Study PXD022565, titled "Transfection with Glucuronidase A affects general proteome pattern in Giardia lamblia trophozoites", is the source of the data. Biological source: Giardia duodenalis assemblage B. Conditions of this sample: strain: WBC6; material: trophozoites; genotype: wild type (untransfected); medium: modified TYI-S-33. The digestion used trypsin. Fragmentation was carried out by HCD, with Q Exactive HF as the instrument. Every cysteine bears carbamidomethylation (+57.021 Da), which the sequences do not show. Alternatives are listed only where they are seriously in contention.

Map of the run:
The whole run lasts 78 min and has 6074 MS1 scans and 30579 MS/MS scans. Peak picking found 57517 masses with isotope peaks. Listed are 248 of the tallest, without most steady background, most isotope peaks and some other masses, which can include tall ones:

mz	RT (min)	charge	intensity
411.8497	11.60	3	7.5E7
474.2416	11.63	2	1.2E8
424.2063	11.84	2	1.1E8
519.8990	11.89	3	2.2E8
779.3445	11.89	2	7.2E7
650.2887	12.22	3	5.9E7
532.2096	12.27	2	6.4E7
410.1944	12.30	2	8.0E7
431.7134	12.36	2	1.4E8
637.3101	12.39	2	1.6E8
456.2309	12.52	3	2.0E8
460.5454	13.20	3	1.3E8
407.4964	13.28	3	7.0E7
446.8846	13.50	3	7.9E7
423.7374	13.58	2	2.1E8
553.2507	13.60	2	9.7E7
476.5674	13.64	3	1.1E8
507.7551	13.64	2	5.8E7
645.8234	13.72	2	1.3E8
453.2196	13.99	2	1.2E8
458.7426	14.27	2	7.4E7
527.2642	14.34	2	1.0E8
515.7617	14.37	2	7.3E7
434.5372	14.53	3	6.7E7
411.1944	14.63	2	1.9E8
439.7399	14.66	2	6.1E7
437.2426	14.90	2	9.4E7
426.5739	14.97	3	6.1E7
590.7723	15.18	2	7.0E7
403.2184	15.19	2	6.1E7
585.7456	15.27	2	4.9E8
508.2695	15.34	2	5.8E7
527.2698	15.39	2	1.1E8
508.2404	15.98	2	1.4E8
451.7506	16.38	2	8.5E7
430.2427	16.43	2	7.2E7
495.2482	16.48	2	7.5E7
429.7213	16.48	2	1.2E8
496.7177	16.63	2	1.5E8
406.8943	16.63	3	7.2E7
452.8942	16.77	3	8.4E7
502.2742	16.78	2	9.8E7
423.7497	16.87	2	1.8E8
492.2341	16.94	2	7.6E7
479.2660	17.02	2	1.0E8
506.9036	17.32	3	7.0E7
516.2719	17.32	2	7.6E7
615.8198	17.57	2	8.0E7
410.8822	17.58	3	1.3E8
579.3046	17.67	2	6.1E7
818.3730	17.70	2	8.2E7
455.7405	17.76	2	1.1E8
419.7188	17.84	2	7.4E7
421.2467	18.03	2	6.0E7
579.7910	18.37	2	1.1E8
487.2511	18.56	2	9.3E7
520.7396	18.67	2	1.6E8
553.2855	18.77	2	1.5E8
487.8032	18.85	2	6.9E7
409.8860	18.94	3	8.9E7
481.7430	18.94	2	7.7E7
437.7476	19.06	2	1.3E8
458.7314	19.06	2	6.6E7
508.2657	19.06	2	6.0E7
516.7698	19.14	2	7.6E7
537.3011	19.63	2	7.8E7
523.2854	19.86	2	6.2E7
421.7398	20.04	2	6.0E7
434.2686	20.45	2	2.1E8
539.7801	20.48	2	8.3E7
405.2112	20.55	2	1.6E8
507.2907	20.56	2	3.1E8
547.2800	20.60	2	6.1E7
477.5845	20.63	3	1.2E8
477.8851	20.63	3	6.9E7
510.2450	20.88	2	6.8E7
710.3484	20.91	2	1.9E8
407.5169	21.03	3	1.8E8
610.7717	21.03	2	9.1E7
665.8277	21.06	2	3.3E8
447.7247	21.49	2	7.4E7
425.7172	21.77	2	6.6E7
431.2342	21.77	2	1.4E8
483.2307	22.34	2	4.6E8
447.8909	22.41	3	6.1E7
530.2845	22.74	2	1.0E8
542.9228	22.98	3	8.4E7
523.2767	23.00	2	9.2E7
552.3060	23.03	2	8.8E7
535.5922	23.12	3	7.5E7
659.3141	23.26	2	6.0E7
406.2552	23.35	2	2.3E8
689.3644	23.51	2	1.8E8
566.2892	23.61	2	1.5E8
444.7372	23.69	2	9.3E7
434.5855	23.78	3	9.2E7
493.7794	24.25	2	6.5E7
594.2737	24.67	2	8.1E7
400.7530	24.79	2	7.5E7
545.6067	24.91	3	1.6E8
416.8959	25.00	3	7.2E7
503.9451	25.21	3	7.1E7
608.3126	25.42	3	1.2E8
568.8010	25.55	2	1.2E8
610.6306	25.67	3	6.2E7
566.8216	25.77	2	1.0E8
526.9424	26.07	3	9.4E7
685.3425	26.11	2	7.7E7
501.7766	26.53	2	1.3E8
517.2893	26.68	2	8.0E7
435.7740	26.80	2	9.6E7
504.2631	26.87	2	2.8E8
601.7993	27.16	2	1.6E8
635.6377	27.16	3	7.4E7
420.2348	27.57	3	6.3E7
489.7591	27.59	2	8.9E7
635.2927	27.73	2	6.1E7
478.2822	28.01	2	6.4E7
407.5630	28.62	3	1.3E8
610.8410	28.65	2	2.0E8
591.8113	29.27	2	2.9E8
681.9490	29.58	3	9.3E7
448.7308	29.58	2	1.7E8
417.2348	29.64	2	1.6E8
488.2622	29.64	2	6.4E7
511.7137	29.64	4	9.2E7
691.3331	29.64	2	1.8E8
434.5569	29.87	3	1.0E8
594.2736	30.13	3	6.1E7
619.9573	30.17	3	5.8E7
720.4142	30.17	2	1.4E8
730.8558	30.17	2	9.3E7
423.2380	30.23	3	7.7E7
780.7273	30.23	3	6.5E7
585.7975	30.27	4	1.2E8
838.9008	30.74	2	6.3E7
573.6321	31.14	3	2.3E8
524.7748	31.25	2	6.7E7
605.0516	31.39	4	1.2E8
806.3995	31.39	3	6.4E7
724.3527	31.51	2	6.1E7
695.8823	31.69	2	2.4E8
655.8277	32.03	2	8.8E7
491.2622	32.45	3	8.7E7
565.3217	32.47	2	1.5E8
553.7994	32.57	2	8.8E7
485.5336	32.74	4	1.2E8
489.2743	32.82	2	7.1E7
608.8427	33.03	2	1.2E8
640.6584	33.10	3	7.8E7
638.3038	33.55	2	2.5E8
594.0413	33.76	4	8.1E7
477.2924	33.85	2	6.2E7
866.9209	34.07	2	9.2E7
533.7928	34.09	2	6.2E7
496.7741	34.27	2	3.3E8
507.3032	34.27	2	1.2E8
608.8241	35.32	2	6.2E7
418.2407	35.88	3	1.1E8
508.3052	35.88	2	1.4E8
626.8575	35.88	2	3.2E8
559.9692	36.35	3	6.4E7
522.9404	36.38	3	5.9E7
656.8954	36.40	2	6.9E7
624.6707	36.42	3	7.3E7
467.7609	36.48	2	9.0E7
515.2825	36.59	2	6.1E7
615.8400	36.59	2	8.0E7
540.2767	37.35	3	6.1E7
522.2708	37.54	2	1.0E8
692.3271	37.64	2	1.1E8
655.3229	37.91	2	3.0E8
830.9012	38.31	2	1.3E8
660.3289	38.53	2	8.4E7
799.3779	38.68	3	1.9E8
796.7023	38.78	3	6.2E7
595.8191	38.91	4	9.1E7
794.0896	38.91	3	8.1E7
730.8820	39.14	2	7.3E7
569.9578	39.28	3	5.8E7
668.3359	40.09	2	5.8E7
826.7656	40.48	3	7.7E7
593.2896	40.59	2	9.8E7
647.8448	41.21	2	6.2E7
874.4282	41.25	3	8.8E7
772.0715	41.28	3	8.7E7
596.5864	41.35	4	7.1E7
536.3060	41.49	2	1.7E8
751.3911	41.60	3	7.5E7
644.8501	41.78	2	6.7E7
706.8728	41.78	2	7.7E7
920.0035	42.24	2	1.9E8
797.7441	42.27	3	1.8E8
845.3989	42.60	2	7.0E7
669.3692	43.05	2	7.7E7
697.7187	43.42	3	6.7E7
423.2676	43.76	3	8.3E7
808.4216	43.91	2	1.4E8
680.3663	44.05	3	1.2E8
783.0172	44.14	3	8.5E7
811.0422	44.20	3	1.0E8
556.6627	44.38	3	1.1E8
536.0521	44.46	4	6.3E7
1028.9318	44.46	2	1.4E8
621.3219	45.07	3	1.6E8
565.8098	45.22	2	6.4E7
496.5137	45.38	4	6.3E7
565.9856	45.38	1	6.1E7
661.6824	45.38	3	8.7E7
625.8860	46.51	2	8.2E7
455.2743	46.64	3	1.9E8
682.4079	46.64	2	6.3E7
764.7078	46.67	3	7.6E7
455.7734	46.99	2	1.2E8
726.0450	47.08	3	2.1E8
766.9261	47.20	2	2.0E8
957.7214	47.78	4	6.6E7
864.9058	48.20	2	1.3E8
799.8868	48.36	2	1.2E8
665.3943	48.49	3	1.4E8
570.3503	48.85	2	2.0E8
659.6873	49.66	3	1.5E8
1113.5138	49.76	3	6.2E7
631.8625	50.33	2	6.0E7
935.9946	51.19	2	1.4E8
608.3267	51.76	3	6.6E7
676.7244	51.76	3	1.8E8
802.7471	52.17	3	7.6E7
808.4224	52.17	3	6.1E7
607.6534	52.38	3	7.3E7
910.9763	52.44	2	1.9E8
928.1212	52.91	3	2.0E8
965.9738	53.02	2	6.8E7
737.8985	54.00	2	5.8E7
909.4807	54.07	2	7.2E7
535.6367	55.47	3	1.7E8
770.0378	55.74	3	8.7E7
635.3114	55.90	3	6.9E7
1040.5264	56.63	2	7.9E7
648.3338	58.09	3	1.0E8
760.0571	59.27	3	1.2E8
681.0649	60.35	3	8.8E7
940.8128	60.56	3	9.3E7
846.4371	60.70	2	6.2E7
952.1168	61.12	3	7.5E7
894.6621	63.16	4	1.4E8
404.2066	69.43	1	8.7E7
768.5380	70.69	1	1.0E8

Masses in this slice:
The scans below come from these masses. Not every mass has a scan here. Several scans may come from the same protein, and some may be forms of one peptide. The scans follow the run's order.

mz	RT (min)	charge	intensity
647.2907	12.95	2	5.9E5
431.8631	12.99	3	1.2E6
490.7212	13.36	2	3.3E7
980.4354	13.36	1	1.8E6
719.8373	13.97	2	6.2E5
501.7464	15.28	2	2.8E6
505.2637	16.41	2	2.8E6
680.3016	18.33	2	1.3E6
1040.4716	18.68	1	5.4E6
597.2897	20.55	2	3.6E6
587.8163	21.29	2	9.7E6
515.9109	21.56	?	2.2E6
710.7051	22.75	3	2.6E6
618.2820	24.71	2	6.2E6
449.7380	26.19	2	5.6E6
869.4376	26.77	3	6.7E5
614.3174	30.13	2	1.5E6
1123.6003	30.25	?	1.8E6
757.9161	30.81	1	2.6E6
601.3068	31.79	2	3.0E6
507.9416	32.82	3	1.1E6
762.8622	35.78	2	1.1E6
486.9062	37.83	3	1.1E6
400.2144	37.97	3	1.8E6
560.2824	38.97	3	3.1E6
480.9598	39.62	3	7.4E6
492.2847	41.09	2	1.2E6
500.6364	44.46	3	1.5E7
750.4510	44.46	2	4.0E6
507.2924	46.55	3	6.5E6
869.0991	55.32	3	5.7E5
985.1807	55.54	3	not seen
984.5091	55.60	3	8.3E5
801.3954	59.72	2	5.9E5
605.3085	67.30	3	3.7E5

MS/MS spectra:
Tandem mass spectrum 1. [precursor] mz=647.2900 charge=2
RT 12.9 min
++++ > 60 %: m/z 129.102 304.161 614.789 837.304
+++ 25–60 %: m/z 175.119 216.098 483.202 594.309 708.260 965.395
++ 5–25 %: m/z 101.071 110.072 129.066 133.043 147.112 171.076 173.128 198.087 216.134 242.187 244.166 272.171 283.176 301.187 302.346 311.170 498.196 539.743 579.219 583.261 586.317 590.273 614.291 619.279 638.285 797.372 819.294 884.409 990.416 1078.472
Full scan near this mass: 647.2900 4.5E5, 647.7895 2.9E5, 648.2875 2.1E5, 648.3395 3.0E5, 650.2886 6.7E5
Possible peptides:
1. GASLKEECDER	99%
Assigned peaks:
* 175.119 = y_1
* 304.161 = y_2
* 579.219 = y_4
* 708.260 = y_5
* 837.304 = y_6
* 965.395 = y_7
* 483.202 = y_7^2
* 1078.472 = y_8
* 539.743 = y_8^2
* 583.261 = y_9^2
* 129.066 = b_2
* 216.098 = b_3
* 586.317 = b_6
* 990.416 = b_9
* 819.294 = y_6-18
* 198.087 = b_3-18
* 311.170 = b_4-18
* 101.071 = a_2
* 638.285 = parent-18^2
* 242.187 = int LK
* 133.043 = C(cam) immonium

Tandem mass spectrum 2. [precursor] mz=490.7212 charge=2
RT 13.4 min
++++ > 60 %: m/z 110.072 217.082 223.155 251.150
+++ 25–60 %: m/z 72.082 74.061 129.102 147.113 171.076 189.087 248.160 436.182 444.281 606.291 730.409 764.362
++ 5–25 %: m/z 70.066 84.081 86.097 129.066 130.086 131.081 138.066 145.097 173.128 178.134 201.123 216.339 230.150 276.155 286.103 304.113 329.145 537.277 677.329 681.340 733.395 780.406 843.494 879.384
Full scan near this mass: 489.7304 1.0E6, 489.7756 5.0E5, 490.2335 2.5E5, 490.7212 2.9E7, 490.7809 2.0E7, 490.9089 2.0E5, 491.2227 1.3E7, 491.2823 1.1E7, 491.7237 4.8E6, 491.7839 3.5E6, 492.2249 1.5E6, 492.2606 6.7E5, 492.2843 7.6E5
Possible peptides:
1. TDSAGLCEK	99%
Assigned peaks:
* 147.113 = y_1
* 276.155 = y_2
* 436.182 = y_3
* 606.291 = y_5
* 677.329 = y_6
* 764.362 = y_7
* 879.384 = y_8
* 217.082 = b_2
* 304.113 = b_3
* 129.102 = y_1-18
* 130.086 = y_1-17
* 286.103 = b_3-18
* 74.061 = a_1
* 189.087 = a_2
* 84.081 = K-17 immonium
* 86.097 = L/I immonium
Likely also present: HIGQTPVTK, charge 2, m/z 490.78; its peaks: y_2 248.160, b_2 251.150, y_4 444.281, b_5 537.277, y_7 730.409, b_7 733.395, y_8 843.494

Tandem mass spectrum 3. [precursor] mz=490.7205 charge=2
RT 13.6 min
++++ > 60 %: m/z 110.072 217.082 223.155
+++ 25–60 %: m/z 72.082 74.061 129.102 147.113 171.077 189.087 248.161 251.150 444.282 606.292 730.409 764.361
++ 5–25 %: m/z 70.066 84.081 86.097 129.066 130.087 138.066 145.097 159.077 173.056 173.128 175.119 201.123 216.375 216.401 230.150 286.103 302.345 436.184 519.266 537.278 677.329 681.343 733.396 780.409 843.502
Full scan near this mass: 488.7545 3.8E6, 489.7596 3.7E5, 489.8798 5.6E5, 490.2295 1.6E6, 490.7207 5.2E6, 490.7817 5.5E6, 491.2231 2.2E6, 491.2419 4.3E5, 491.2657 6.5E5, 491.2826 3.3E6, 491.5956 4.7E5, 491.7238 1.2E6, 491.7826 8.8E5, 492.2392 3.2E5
Same precursor as scan 2 and at about the same time. The peaks in common include scan 2's b_2, y_1, y_3, y_5, y_6 and y_7.
Possible peptides:
1. TDSAGLCEK	99%
Assigned peaks:
* 147.113 = y_1
* 436.184 = y_3
* 606.292 = y_5
* 677.329 = y_6
* 764.361 = y_7
* 217.082 = b_2
* 129.102 = y_1-18
* 130.087 = y_1-17
* 286.103 = b_3-18
* 74.061 = a_1
* 189.087 = a_2
* 84.081 = K-17 immonium
* 86.097 = L/I immonium
Likely also present: HIGQTPVTK, charge 2, m/z 490.78; its peaks: y_2 248.161, b_2 251.150, y_4 444.282, b_5 537.278, y_7 730.409, b_7 733.396

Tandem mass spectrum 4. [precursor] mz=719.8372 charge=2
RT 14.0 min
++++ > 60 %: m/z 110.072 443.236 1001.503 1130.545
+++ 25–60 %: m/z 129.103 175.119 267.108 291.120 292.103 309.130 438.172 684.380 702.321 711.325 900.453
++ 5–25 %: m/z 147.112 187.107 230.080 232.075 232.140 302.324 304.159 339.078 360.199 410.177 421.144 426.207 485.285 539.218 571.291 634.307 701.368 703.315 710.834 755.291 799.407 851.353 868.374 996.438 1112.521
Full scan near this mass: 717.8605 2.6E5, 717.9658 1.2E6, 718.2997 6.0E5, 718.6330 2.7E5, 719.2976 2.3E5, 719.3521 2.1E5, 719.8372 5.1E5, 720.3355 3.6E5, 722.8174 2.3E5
Possible peptides:
1. GNHETTDLQPNGR	99%
Assigned peaks:
* 175.119 = y_1
* 232.140 = y_2
* 443.236 = y_4
* 571.291 = y_5
* 684.380 = y_6
* 799.407 = y_7
* 900.453 = y_8
* 1001.503 = y_9
* 1130.545 = y_10
* 634.307 = y_11^2
* 309.130 = b_3
* 438.172 = b_4
* 539.218 = b_5
* 755.291 = b_7
* 868.374 = b_8
* 996.438 = b_9
* 426.207 = y_4-17
* 1112.521 = y_10-18
* 291.120 = b_3-18
* 292.103 = b_3-17
* 421.144 = b_4-17
* 851.353 = b_8-17
* 410.177 = a_4
* 710.834 = parent-18^2
* 711.325 = parent-17^2
* 267.108 = int HE
* 110.072 = H immonium

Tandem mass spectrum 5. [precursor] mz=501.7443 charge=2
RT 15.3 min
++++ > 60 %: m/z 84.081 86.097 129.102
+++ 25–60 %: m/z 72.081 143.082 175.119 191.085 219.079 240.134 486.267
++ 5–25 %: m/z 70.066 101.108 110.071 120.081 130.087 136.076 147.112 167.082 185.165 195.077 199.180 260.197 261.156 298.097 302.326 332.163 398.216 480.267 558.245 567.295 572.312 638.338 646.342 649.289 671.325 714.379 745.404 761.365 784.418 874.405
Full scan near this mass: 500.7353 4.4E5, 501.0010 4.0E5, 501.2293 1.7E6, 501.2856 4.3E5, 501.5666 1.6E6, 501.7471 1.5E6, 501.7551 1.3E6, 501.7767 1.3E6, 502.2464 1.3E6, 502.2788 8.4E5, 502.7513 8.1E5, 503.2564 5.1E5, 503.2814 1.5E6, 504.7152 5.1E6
Possible peptides:
1. SMLICHNK	99%
Assigned peaks:
* 147.112 = y_1
* 261.156 = y_2
* 398.216 = y_3
* 558.245 = y_4
* 671.325 = y_5
* 784.418 = y_6
* 219.079 = b_2
* 332.163 = b_3
* 129.102 = y_1-18
* 130.087 = y_1-17
* 191.085 = a_2
* 84.081 = K-17 immonium
* 86.097 = L/I immonium
* 101.108 = K immonium
* 110.071 = H immonium

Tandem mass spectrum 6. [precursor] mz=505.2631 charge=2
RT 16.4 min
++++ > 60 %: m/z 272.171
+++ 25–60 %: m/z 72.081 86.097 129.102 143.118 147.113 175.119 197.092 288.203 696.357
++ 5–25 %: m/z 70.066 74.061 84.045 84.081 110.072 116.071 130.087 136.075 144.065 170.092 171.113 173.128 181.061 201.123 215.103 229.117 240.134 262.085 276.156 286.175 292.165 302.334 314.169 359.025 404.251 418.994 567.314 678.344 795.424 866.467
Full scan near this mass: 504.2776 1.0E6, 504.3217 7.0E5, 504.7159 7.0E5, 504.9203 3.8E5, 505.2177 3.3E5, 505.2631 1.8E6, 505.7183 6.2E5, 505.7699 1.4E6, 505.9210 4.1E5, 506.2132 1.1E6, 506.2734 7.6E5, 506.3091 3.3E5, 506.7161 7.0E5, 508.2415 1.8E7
Possible peptides:
1. [Acetyl]-TAVEYKEK	99%
Assigned peaks:
* 147.113 = y_1
* 276.156 = y_2
* 404.251 = y_3
* 567.314 = y_4
* 696.357 = y_5
* 795.424 = y_6
* 866.467 = y_7
* 144.065 = b_1
* 215.103 = b_2
* 314.169 = b_3
* 129.102 = y_1-18
* 130.087 = y_1-17
* 678.344 = y_5-18
* 197.092 = b_2-18
* 116.071 = a_1
* 286.175 = a_3
* 72.081 = V immonium
* 74.061 = T immonium
* 84.045 = E-18 immonium
* 84.081 = K-17 immonium
* 136.075 = Y immonium

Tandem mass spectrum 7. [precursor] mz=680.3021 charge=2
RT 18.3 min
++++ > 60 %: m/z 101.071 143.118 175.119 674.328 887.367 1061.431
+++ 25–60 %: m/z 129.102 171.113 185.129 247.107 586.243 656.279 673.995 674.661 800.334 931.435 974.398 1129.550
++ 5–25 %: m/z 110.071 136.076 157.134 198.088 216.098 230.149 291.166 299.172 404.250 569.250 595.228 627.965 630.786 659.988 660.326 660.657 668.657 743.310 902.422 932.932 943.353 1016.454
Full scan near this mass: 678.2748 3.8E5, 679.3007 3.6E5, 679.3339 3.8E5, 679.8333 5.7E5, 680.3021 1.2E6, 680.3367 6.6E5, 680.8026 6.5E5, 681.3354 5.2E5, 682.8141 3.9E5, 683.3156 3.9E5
Possible peptides:
1. GLQSSSGSSSFCR	99%
Assigned peaks:
* 175.119 = y_1
* 569.250 = y_4
* 656.279 = y_5
* 743.310 = y_6
* 800.334 = y_7
* 887.367 = y_8
* 974.398 = y_9
* 1061.431 = y_10
* 171.113 = b_2
* 299.172 = b_3
* 586.243 = y_11-18^2
* 143.118 = a_2
* 198.088 = int QS-18
* 216.098 = int QS
* 101.071 = Q immonium

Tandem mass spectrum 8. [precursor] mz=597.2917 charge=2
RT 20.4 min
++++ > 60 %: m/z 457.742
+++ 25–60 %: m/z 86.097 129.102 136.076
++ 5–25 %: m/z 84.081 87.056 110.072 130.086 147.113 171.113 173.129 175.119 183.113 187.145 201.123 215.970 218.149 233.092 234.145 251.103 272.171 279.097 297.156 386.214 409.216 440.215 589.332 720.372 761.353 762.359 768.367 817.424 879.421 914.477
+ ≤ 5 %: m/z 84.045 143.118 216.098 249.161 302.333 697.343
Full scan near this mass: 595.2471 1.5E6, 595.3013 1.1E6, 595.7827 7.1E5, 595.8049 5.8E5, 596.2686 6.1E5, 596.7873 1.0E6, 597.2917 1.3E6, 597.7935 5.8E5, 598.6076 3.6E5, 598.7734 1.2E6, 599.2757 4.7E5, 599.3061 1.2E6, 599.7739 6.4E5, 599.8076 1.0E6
Possible peptides:
1. VTNPGSAAFDSK	90%
Assigned peaks:
* 147.113 = y_1
* 234.145 = y_2
* 879.421 = y_9
* 440.215 = y_9^2
* 201.123 = b_2
* 129.102 = y_1-18
* 130.086 = y_1-17
* 183.113 = b_2-18
* 297.156 = b_3-18
* 173.129 = a_2
* 84.081 = K-17 immonium
* 87.056 = N immonium
Likely also present: YDPPMQATAAK, charge 2, m/z 596.79; its peaks: y_2 218.149, b_2 279.097, y_6 589.332, y_7 720.372, y_8 817.424, y_9 914.477

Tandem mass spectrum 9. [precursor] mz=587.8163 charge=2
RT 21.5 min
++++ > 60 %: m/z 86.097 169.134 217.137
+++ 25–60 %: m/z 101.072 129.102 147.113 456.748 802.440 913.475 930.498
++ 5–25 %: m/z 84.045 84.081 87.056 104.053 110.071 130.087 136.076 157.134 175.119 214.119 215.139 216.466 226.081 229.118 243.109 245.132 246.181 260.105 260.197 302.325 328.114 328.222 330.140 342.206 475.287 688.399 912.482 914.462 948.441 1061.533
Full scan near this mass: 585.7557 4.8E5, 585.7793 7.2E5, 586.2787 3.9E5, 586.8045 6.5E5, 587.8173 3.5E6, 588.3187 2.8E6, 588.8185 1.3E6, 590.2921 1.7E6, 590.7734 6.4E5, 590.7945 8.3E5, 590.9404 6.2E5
Possible peptides:
1. LMQNVNSQIK	99%
Assigned peaks:
* 147.113 = y_1
* 260.197 = y_2
* 475.287 = y_4
* 688.399 = y_6
* 802.440 = y_7
* 930.498 = y_8
* 1061.533 = y_9
* 245.132 = b_2
* 129.102 = y_1-18
* 130.087 = y_1-17
* 912.482 = y_8-18
* 913.475 = y_8-17
* 456.748 = y_8-18^2
* 217.137 = a_2
* 214.119 = int NV
* 243.109 = int QN
* 260.105 = int MQ
* 330.140 = int NSQ
* 84.045 = Q-17 immonium
* 84.081 = K-17 immonium
* 86.097 = L/I immonium
* 87.056 = N immonium
* 101.072 = Q immonium
* 104.053 = M immonium

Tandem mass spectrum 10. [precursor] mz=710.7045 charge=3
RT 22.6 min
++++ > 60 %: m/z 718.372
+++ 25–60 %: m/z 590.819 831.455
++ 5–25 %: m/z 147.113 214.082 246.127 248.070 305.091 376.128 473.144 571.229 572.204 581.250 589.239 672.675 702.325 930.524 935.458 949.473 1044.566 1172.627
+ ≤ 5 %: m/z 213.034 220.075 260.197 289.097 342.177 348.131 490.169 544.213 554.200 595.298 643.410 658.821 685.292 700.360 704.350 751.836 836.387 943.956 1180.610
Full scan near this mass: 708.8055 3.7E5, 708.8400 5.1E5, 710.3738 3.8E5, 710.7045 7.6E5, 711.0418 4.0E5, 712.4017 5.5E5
Possible peptides: no confident match
Part of the spectrum fits: SCGANVIPSSTGAAK, charge 2, m/z 710.35; its peaks: y_1 147.113, b_2 248.070, b_3 305.091, b_4 376.128, b_5 490.169, b_6 589.239, b_7 702.325, y_8 718.372, y_9 831.455, y_10 930.524, y_11 1044.566, y_13 1172.627

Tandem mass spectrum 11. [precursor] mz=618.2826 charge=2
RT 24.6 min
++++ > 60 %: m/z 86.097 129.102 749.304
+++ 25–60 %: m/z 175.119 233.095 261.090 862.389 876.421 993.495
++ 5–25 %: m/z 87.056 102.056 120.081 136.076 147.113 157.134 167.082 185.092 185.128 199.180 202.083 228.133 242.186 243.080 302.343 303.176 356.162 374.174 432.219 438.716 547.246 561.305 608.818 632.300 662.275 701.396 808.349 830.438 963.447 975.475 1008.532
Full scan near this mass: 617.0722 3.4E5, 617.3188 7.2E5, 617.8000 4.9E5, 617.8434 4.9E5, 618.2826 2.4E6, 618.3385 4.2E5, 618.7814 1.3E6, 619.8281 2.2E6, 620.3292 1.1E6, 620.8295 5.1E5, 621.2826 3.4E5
Possible peptides:
1. EMILSDDEGAR	99%
Assigned peaks:
* 175.119 = y_1
* 303.176 = y_3
* 432.219 = y_4
* 547.246 = y_5
* 662.275 = y_6
* 749.304 = y_7
* 862.389 = y_8
* 975.475 = y_9
* 261.090 = b_2
* 374.174 = b_3
* 243.080 = b_2-18
* 356.162 = b_3-18
* 102.056 = a_1
* 233.095 = a_2
* 86.097 = L/I immonium

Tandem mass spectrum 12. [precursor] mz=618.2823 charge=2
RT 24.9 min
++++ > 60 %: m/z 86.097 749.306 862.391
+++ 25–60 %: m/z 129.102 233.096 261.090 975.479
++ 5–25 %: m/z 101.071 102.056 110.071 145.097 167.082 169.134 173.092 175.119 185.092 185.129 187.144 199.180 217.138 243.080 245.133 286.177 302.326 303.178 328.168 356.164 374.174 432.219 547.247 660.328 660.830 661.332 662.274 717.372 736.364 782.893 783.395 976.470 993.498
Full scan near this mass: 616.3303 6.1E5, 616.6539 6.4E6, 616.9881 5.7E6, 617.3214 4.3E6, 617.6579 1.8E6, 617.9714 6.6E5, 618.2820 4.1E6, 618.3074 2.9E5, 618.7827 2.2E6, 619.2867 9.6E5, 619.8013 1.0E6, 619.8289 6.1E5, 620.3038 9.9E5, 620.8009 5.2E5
Same precursor as scan 11 and at about the same time. The peaks in common include that scan's y_1, y_3, y_4, y_5, y_6, y_7, y_8 and y_9.
Possible peptides:
1. EMILSDDEGAR	99%
Assigned peaks:
* 175.119 = y_1
* 303.178 = y_3
* 432.219 = y_4
* 547.247 = y_5
* 662.274 = y_6
* 749.306 = y_7
* 862.391 = y_8
* 975.479 = y_9
* 261.090 = b_2
* 374.174 = b_3
* 243.080 = b_2-18
* 356.164 = b_3-18
* 102.056 = a_1
* 233.096 = a_2
* 217.138 = int MI-28
* 245.133 = int MI
* 86.097 = L/I immonium

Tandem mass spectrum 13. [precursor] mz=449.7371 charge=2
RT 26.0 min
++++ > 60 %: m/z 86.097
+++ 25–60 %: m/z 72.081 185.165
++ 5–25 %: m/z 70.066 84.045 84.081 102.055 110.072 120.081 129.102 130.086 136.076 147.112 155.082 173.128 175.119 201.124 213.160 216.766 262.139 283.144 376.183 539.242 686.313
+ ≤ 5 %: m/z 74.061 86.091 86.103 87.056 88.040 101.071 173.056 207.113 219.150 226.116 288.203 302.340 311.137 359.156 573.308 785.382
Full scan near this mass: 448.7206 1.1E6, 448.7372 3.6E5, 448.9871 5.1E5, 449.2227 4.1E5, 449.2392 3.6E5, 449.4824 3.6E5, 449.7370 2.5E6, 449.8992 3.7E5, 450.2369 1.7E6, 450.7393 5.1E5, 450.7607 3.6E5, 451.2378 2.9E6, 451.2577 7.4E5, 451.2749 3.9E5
Possible peptides:
1. LVFYNDK	99%
Assigned peaks:
* 147.112 = y_1
* 262.139 = y_2
* 376.183 = y_3
* 539.242 = y_4
* 686.313 = y_5
* 785.382 = y_6
* 213.160 = b_2
* 129.102 = y_1-18
* 130.086 = y_1-17
* 359.156 = y_3-17
* 185.165 = a_2
* 283.144 = int FY-28
* 311.137 = int FY
* 72.081 = V immonium
* 84.081 = K-17 immonium
* 86.097 = L/I immonium
* 87.056 = N immonium
* 88.040 = D immonium
* 120.081 = F immonium
* 136.076 = Y immonium

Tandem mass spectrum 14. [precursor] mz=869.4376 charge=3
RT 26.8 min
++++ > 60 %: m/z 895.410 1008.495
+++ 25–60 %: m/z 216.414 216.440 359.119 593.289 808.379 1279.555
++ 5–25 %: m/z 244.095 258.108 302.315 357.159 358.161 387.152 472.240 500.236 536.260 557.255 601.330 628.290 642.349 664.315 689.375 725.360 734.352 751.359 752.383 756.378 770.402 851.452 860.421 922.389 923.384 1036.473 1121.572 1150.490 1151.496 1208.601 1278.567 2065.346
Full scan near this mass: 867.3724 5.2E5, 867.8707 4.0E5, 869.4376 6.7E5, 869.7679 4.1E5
Possible peptides:
1. AADELGAKPGATSQTSIISGSAGGSGTSK	99%
Assigned peaks:
* 536.260 = y_6
* 593.289 = y_7
* 664.315 = y_8
* 751.359 = y_9
* 808.379 = y_10
* 895.410 = y_11
* 1008.495 = y_12
* 1121.572 = y_13
* 1208.601 = y_14
* 258.108 = b_3
* 387.152 = b_4
* 500.236 = b_5
* 557.255 = b_6
* 628.290 = b_7
* 756.378 = b_8
* 734.352 = b_16-18^2
* 472.240 = a_5
* 358.161 = int DEL

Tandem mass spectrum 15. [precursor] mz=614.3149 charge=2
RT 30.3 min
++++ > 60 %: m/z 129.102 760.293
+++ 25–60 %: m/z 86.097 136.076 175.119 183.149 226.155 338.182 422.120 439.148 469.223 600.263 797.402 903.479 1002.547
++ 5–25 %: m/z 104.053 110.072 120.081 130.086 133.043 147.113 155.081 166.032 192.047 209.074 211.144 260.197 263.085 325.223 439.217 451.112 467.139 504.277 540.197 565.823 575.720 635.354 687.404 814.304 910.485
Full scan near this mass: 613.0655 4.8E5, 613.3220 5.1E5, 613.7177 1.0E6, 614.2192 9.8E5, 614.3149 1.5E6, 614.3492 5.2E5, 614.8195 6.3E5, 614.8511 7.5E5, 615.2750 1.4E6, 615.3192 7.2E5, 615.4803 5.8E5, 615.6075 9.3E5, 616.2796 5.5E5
Possible peptides:
1. YGPISTGIYEK	99%
Assigned peaks:
* 147.113 = y_1
* 439.217 = y_3
* 797.402 = y_7
* 910.485 = y_8
* 504.277 = y_9^2
* 129.102 = y_1-18
* 130.086 = y_1-17
* 86.097 = L/I immonium
* 136.076 = Y immonium
Likely also present: PKVTDIANELK, charge 2, m/z 614.35; its peaks: b_2 226.155, y_2 260.197, b_3 325.223, y_6 687.404, y_8 903.479, y_9 1002.547

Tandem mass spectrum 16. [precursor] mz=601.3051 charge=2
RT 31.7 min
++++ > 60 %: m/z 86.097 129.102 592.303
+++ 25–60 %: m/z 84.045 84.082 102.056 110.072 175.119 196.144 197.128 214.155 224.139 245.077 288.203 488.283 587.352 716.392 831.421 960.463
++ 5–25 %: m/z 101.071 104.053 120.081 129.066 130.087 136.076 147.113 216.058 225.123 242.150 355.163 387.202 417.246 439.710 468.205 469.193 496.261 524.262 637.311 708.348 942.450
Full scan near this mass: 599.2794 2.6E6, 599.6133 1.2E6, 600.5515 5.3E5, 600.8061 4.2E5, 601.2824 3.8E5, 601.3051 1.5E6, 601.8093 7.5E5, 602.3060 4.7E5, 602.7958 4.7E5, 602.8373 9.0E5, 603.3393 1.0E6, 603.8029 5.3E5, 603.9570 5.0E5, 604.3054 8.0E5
Possible peptides:
1. QLEDEVAELR	99%
Assigned peaks:
* 175.119 = y_1
* 288.203 = y_2
* 417.246 = y_3
* 488.283 = y_4
* 587.352 = y_5
* 716.392 = y_6
* 831.421 = y_7
* 960.463 = y_8
* 242.150 = b_2
* 942.450 = y_8-18
* 224.139 = b_2-18
* 225.123 = b_2-17
* 468.205 = b_4-18
* 469.193 = b_4-17
* 101.071 = a_1
* 214.155 = a_2
* 592.303 = parent-18^2
* 245.077 = int ED
* 84.045 = E-18 immonium
* 86.097 = L/I immonium
* 102.056 = E immonium

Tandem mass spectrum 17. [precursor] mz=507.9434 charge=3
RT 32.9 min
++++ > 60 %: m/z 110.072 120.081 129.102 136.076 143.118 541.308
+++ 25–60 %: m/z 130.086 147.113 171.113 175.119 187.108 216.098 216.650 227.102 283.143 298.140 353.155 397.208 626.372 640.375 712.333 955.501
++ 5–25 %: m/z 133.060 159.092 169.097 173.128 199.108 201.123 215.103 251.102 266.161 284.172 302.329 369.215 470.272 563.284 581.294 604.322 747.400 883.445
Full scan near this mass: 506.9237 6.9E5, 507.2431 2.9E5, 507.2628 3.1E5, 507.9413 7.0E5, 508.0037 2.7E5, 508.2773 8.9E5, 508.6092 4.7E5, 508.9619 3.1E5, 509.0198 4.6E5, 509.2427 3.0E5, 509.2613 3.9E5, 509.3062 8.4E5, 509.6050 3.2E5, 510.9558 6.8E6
Possible peptides:
1. AVPEAVPSMVASVHK	99%
Assigned peaks:
* 147.113 = y_1
* 284.172 = y_2
* 470.272 = y_4
* 541.308 = y_5
* 640.375 = y_6
* 955.501 = y_9
* 171.113 = b_2
* 397.208 = b_4
* 129.102 = y_1-18
* 130.086 = y_1-17
* 266.161 = y_2-18
* 143.118 = a_2
* 369.215 = a_4
* 298.140 = int PEA
* 581.294 = int PEAVPS
* 110.072 = H immonium

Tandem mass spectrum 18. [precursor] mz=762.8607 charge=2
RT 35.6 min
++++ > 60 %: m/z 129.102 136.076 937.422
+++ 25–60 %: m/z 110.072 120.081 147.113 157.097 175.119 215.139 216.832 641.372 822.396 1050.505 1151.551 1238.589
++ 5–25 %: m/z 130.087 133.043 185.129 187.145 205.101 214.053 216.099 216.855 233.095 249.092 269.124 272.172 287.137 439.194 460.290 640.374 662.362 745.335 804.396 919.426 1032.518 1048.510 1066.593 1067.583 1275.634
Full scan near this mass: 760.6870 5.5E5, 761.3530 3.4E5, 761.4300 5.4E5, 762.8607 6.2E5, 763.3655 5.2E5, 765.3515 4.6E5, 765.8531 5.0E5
Possible peptides:
1. ASQSTIDCMATALR	99%
Assigned peaks:
* 175.119 = y_1
* 460.290 = y_4
* 662.362 = y_6
* 822.396 = y_7
* 937.422 = y_8
* 1050.505 = y_9
* 1151.551 = y_10
* 1238.589 = y_11
* 287.137 = b_3
* 804.396 = y_7-18
* 919.426 = y_8-18
* 269.124 = b_3-18
* 133.043 = C(cam) immonium

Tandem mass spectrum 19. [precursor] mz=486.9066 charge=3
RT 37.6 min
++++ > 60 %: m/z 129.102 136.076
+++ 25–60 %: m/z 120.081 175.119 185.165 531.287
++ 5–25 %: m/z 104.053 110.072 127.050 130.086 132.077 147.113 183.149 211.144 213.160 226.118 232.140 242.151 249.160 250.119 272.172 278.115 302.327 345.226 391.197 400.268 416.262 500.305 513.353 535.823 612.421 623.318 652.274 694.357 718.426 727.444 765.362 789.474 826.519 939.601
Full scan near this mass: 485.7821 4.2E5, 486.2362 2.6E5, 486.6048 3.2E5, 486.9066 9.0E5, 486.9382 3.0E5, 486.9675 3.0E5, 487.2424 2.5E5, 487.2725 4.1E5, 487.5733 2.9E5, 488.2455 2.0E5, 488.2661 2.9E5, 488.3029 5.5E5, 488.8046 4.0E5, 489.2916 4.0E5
Possible peptides:
1. CTKFDLYDAIGR	99%
Assigned peaks:
* 175.119 = y_1
* 232.140 = y_2
* 345.226 = y_3
* 416.262 = y_4
* 531.287 = y_5
* 694.357 = y_6
* 652.274 = b_5
* 765.362 = b_6
* 242.151 = int AIG
* 391.197 = int KFD
* 120.081 = F immonium
* 136.076 = Y immonium

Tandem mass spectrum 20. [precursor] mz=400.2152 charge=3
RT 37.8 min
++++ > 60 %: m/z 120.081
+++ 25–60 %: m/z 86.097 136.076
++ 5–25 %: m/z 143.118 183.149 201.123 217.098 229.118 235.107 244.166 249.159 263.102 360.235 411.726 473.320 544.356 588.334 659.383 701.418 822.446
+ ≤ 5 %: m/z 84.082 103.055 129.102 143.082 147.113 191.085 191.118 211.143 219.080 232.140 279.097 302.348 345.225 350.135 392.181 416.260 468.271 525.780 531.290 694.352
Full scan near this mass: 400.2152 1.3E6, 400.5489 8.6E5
Possible peptides:
1. FDLYDAIGRK via the M+1 peak	99%
Assigned peaks:
* 147.113 = y_1
* 360.235 = y_3
* 473.320 = y_4
* 544.356 = y_5
* 659.383 = y_6
* 822.446 = y_7
* 411.726 = y_7^2
* 468.271 = y_8^2
* 525.780 = y_9^2
* 263.102 = b_2
* 129.102 = y_1-18
* 235.107 = a_2
* 201.123 = int DL-28
* 229.118 = int DL
* 279.097 = int YD
* 350.135 = int YDA
* 392.181 = int DLY
* 84.082 = K-17 immonium
* 86.097 = L/I immonium
* 120.081 = F immonium
* 136.076 = Y immonium

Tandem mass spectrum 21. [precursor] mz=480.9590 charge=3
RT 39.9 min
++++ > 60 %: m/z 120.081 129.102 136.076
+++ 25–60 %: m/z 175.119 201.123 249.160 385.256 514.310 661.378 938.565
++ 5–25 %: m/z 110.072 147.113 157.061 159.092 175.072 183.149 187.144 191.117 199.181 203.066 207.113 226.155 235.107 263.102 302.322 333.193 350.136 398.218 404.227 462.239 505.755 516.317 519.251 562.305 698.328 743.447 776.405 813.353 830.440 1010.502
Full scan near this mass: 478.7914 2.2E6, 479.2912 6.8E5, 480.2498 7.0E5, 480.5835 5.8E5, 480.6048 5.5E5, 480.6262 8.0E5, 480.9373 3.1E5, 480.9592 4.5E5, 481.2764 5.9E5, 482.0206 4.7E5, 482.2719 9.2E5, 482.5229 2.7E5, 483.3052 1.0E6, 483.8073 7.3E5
Possible peptides: no peptide assigned

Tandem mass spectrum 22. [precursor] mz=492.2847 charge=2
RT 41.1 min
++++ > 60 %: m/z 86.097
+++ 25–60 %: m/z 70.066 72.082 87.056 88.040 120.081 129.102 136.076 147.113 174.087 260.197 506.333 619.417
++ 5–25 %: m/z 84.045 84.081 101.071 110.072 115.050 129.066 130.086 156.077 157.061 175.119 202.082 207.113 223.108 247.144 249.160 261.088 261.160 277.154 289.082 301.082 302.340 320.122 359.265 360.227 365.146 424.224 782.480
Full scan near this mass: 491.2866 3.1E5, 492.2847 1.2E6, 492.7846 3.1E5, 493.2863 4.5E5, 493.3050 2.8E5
Possible peptides:
1. NSYLFVLK	90%
Assigned peaks:
* 147.113 = y_1
* 260.197 = y_2
* 359.265 = y_3
* 506.333 = y_4
* 619.417 = y_5
* 782.480 = y_6
* 202.082 = b_2
* 365.146 = b_3
* 129.102 = y_1-18
* 130.086 = y_1-17
* 87.056 = a_1
* 174.087 = a_2
* 247.144 = int FV
* 249.160 = int YL-28
* 261.160 = int LF
* 277.154 = int YL
* 360.227 = int LFV
* 424.224 = int YLF
* 72.082 = V immonium
* 84.081 = K-17 immonium
* 86.097 = L/I immonium
* 120.081 = F immonium
* 136.076 = Y immonium

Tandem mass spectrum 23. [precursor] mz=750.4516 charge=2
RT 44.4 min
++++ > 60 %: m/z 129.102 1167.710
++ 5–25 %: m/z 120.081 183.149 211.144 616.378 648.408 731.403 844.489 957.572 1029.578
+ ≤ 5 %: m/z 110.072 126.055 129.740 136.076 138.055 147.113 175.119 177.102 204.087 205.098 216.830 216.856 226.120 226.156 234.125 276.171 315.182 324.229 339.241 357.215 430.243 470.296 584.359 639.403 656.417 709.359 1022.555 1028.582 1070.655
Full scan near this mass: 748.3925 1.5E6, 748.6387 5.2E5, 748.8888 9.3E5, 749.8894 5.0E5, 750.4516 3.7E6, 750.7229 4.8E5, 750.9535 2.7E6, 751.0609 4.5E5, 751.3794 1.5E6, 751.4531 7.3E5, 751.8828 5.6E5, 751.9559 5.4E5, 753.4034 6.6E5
Possible peptides:
1. GFKPILLDNTIIR	99%
Assigned peaks:
* 175.119 = y_1
* 616.378 = y_5
* 731.403 = y_6
* 844.489 = y_7
* 957.572 = y_8
* 1070.655 = y_9
* 1167.710 = y_10
* 584.359 = y_10^2
* 648.408 = y_11^2
* 205.098 = b_2
* 430.243 = b_4
* 656.417 = b_6
* 639.403 = y_11-18^2
* 315.182 = b_3-18
* 177.102 = a_2
* 183.149 = int PI-28
* 211.144 = int PI
* 226.156 = int KP
* 276.171 = int FK
* 324.229 = int PIL
* 339.241 = int KPI
* 120.081 = F immonium

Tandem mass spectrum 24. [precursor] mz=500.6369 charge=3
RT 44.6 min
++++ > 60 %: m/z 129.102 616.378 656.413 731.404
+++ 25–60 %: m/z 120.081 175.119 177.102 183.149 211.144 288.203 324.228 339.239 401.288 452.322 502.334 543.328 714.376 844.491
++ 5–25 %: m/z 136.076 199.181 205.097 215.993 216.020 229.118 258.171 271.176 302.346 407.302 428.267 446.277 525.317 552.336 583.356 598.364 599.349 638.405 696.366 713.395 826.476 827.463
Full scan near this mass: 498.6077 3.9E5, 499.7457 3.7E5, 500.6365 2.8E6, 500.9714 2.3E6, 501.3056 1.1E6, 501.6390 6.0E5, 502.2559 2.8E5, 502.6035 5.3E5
The same neutral mass as scan 23, in a different charge state and at about the same time. The peaks in common include that scan's b_2, b_6, y_1, y_5, y_6 and y_7.
Possible peptides:
1. GFKPILLDNTIIR	99%
Assigned peaks:
* 175.119 = y_1
* 288.203 = y_2
* 401.288 = y_3
* 502.334 = y_4
* 616.378 = y_5
* 731.404 = y_6
* 844.491 = y_7
* 205.097 = b_2
* 543.328 = b_5
* 656.413 = b_6
* 271.176 = y_2-17
* 598.364 = y_5-18
* 599.349 = y_5-17
* 713.395 = y_6-18
* 714.376 = y_6-17
* 826.476 = y_7-18
* 827.463 = y_7-17
* 525.317 = b_5-18
* 638.405 = b_6-18
* 177.102 = a_2
* 183.149 = int PI-28
* 211.144 = int PI
* 229.118 = int LD
* 324.228 = int PIL
* 339.239 = int KPI
* 452.322 = int KPIL
* 552.336 = int PILLD
* 120.081 = F immonium

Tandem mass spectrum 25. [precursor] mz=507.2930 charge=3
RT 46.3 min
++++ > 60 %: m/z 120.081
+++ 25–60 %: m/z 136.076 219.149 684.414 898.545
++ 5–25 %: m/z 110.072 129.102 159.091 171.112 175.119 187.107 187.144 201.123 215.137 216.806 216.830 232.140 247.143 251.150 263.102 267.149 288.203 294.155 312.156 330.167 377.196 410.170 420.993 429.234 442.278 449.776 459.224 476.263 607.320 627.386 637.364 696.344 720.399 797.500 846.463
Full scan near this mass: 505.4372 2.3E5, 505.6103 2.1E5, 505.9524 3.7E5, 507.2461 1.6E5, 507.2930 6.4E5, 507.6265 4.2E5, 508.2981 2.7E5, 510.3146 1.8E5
Possible peptides:
1. VFFDITIGGKPLGR	99%
Assigned peaks:
* 175.119 = y_1
* 232.140 = y_2
* 442.278 = y_4
* 627.386 = y_6
* 684.414 = y_7
* 797.500 = y_8
* 898.545 = y_9
* 449.776 = y_9^2
* 637.364 = y_12^2
* 247.143 = b_2
* 219.149 = a_2
* 171.112 = int IG
* 187.144 = int IT-28
* 215.137 = int IT
* 263.102 = int FD
* 312.156 = int DIT-18
* 330.167 = int DIT
* 410.170 = int FFD
* 120.081 = F immonium

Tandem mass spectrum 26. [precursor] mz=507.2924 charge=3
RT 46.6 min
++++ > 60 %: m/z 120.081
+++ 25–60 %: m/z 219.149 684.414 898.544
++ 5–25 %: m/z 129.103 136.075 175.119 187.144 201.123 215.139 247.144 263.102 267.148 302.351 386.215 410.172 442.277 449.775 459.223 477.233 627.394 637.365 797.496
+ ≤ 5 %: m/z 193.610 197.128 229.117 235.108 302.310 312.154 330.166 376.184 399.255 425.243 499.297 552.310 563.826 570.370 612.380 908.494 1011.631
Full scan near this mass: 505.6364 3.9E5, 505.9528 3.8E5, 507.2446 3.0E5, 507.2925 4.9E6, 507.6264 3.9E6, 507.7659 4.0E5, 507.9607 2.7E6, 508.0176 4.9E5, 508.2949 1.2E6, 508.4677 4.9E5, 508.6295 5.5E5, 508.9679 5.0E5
The same precursor as scan 25 and at about the same time. Recurring here: scan 25's y_1, y_4, y_6, y_7, y_8, y_9, y_9^2 and y_12^2.
Possible peptides:
1. VFFDITIGGKPLGR	99%
Assigned peaks:
* 175.119 = y_1
* 442.277 = y_4
* 570.370 = y_5
* 627.394 = y_6
* 684.414 = y_7
* 797.496 = y_8
* 399.255 = y_8^2
* 898.544 = y_9
* 449.775 = y_9^2
* 1011.631 = y_10
* 563.826 = y_11^2
* 637.365 = y_12^2
* 425.243 = y_12^3
* 247.144 = b_2
* 219.149 = a_2
* 187.144 = int IT-28
* 197.128 = int IT-18
* 201.123 = int DI-28
* 215.139 = int IT
* 229.117 = int DI
* 235.108 = int FD-28
* 263.102 = int FD
* 312.154 = int DIT-18
* 330.166 = int DIT
* 376.184 = int FDI
* 410.172 = int FFD
* 477.233 = int FDIT
* 120.081 = F immonium

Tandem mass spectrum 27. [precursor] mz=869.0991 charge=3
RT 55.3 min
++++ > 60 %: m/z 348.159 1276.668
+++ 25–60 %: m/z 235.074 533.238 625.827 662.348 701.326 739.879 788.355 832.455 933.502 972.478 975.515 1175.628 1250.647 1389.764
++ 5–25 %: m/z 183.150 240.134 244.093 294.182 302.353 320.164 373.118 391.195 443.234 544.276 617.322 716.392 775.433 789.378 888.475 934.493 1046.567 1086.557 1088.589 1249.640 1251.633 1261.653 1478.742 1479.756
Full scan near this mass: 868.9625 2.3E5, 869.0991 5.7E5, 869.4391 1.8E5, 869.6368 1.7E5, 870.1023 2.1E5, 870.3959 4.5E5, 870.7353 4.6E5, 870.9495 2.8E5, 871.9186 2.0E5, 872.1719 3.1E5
Possible peptides:
1. GNASTLTDPCVDIGSAITGISALSER	90%
Assigned peaks:
* 391.195 = y_3
* 662.348 = y_6
* 775.433 = y_7
* 832.455 = y_8
* 933.502 = y_9
* 544.276 = b_6
* 972.478 = y_19-17^2
* 373.118 = int DPC

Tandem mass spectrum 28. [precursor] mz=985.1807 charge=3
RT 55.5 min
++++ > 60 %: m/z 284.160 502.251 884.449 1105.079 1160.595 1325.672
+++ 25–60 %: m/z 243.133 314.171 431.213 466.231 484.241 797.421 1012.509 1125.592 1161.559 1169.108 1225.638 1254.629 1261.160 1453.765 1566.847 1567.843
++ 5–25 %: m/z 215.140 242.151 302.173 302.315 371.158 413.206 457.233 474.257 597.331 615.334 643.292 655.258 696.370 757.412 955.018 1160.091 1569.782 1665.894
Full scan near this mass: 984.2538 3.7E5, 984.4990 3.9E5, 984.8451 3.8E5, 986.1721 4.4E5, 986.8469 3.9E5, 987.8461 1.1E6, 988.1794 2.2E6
Possible peptides:
1. STIEAIQGEDLEVLKAELQSTGSYTLR via the M+2 peak	99%
Assigned peaks:
* 696.370 = y_6
* 797.421 = y_7
* 884.449 = y_8
* 1012.509 = y_9
* 1125.592 = y_10
* 1254.629 = y_11
* 1325.672 = y_12
* 1453.765 = y_13
* 1566.847 = y_14
* 1665.894 = y_15
* 1105.079 = y_20^2
* 1169.108 = y_21^2
* 1225.638 = y_22^2
* 1261.160 = y_23^2
* 302.173 = b_3
* 431.213 = b_4
* 502.251 = b_5
* 615.334 = b_6
* 1160.091 = y_21-18^2
* 1160.595 = y_21-17^2
* 284.160 = b_3-18
* 413.206 = b_4-18
* 484.241 = b_5-18
* 597.331 = b_6-18
* 474.257 = a_5
* 215.140 = int TI
* 242.151 = int IQ
* 243.133 = int IE
* 314.171 = int IEA
* 457.233 = int DLEV
* 1567.843 = y_14+i

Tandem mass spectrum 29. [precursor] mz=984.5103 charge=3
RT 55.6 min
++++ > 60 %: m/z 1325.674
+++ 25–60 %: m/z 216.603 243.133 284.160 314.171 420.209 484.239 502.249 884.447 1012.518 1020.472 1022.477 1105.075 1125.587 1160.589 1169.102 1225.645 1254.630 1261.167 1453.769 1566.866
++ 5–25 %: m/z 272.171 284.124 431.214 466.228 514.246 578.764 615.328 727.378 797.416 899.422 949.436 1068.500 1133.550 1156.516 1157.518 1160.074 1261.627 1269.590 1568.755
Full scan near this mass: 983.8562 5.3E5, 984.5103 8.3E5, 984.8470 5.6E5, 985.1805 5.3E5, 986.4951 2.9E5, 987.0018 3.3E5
Possible peptides:
1. STIEAIQGEDLEVLKAELQSTGSYTLR	90%
Assigned peaks:
* 797.416 = y_7
* 884.447 = y_8
* 1012.518 = y_9
* 1125.587 = y_10
* 1254.630 = y_11
* 1325.674 = y_12
* 1453.769 = y_13
* 727.378 = y_13^2
* 1566.866 = y_14
* 1105.075 = y_20^2
* 1169.102 = y_21^2
* 1225.645 = y_22^2
* 1261.167 = y_23^2
* 431.214 = b_4
* 502.249 = b_5
* 615.328 = b_6
* 1160.589 = y_21-17^2
* 284.160 = b_3-18
* 484.239 = b_5-18
* 1269.590 = b_12-17
* 243.133 = int IE
* 314.171 = int IEA

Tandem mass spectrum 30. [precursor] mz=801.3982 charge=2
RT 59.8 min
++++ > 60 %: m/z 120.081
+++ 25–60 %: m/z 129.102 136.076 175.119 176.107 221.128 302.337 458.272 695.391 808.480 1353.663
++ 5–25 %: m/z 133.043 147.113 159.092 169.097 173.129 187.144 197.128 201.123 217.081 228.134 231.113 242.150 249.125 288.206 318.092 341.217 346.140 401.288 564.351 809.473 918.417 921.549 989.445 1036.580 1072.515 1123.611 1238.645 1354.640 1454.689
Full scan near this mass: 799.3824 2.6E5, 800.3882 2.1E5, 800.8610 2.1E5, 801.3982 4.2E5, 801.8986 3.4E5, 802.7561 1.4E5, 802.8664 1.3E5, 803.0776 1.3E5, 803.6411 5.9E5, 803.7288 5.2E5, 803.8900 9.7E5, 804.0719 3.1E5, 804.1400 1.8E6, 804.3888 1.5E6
Possible peptides:
1. FTDDSDILMYLIR	99%
Assigned peaks:
* 175.119 = y_1
* 288.206 = y_2
* 401.288 = y_3
* 564.351 = y_4
* 695.391 = y_5
* 808.480 = y_6
* 921.549 = y_7
* 1036.580 = y_8
* 1123.611 = y_9
* 1238.645 = y_10
* 1353.663 = y_11
* 249.125 = b_2
* 231.113 = b_2-18
* 346.140 = b_3-18
* 221.128 = a_2
* 217.081 = int TD
* 318.092 = int DDS
* 120.081 = F immonium
* 136.076 = Y immonium

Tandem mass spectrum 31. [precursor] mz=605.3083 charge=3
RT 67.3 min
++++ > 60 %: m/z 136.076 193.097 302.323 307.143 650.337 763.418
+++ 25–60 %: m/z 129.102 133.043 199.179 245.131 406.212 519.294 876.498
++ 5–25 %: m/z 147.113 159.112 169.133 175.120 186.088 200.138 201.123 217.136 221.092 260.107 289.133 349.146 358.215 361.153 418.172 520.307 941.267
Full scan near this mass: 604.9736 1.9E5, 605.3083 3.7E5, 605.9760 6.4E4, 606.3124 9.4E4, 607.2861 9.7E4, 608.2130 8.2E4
Possible peptides:
1. GYQSVECLLLMLVCK via the M+1 peak	99%
Assigned peaks:
* 147.113 = y_1
* 307.143 = y_2
* 406.212 = y_3
* 519.294 = y_4
* 650.337 = y_5
* 763.418 = y_6
* 876.498 = y_7
* 221.092 = b_2
* 349.146 = b_3
* 129.102 = y_1-18
* 289.133 = y_2-18
* 418.172 = b_4-18
* 193.097 = a_2
* 217.136 = int LM-28
* 245.131 = int LM
* 260.107 = int VC
* 358.215 = int LLM
* 133.043 = C(cam) immonium
* 136.076 = Y immonium

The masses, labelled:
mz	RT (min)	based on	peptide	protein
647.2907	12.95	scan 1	GASLKEECDER	Serine/threonine-protein phosphatase (A0A132NP58)
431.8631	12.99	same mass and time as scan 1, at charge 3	GASLKEECDER	Serine/threonine-protein phosphatase (A0A132NP58)
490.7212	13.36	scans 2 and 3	TDSAGLCEK	-
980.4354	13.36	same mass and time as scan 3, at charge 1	TDSAGLCEK	-
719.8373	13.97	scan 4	GNHETTDLQPNGR	Serine/threonine-protein phosphatase (A0A132NP58)
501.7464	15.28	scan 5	SMLICHNK	-
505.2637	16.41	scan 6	[Acetyl]-TAVEYKEK	Uncharacterized protein (A0A132NNS3)
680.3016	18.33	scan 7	GLQSSSGSSSFCR	-
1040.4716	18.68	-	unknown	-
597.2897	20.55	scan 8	VTNPGSAAFDSK	-
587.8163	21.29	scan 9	LMQNVNSQIK	-
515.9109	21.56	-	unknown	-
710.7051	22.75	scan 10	unknown	-
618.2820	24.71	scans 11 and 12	EMILSDDEGAR	-
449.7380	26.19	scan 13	LVFYNDK	Uncharacterized protein (A0A132NNS3)
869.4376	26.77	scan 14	AADELGAKPGATSQTSIISGSAGGSGTSK	-
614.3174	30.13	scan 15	YGPISTGIYEK	Protein 21.1 (A0A132NVE4)
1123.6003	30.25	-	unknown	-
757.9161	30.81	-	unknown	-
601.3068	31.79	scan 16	QLEDEVAELR	-
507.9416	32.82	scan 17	AVPEAVPSMVASVHK	-
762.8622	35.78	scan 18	ASQSTIDCMATALR	Protein 21.1 (A0A132NVE4)
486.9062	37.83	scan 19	CTKFDLYDAIGR	Uncharacterized protein (A0A132NNS3)
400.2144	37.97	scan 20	FDLYDAIGRK via the M+1 peak	Uncharacterized protein (A0A132NNS3)
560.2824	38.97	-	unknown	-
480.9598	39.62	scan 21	unknown	-
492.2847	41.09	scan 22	NSYLFVLK	Uncharacterized protein (A0A132NNS3)
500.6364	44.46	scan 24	GFKPILLDNTIIR	Uncharacterized protein (A0A132NNS3)
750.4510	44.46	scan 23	GFKPILLDNTIIR	Uncharacterized protein (A0A132NNS3)
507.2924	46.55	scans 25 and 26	VFFDITIGGKPLGR	-
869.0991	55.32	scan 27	GNASTLTDPCVDIGSAITGISALSER	Protein 21.1 (A0A132NVE4)
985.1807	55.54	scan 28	STIEAIQGEDLEVLKAELQSTGSYTLR via the M+2 peak	-
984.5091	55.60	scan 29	STIEAIQGEDLEVLKAELQSTGSYTLR	-
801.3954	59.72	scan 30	FTDDSDILMYLIR	Protein 21.1 (A0A132NVE4)
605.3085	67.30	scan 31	GYQSVECLLLMLVCK via the M+1 peak	Serine/threonine-protein phosphatase (A0A132NP58)

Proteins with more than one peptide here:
- Scans 1, 4 and 31: 3 peptides of Serine/threonine-protein phosphatase (QR46_4137, A0A132NP58). These scans cover residues 92-106 and 118-141 of its 329 residues.
- Scans 6, 13, 19, 20, 22, 23 and 24: 6 peptides of Uncharacterized protein (QR46_4405, A0A132NNS3). These scans cover residues 2-9, 24-43, 72-79 and 85-97 of its 481 residues.
- Scans 15, 18, 27 and 30: 4 peptides of Protein 21.1 (QR46_1933, A0A132NVE4). These scans cover residues 91-103, 210-235, 320-330 and 472-485 of its 649 residues.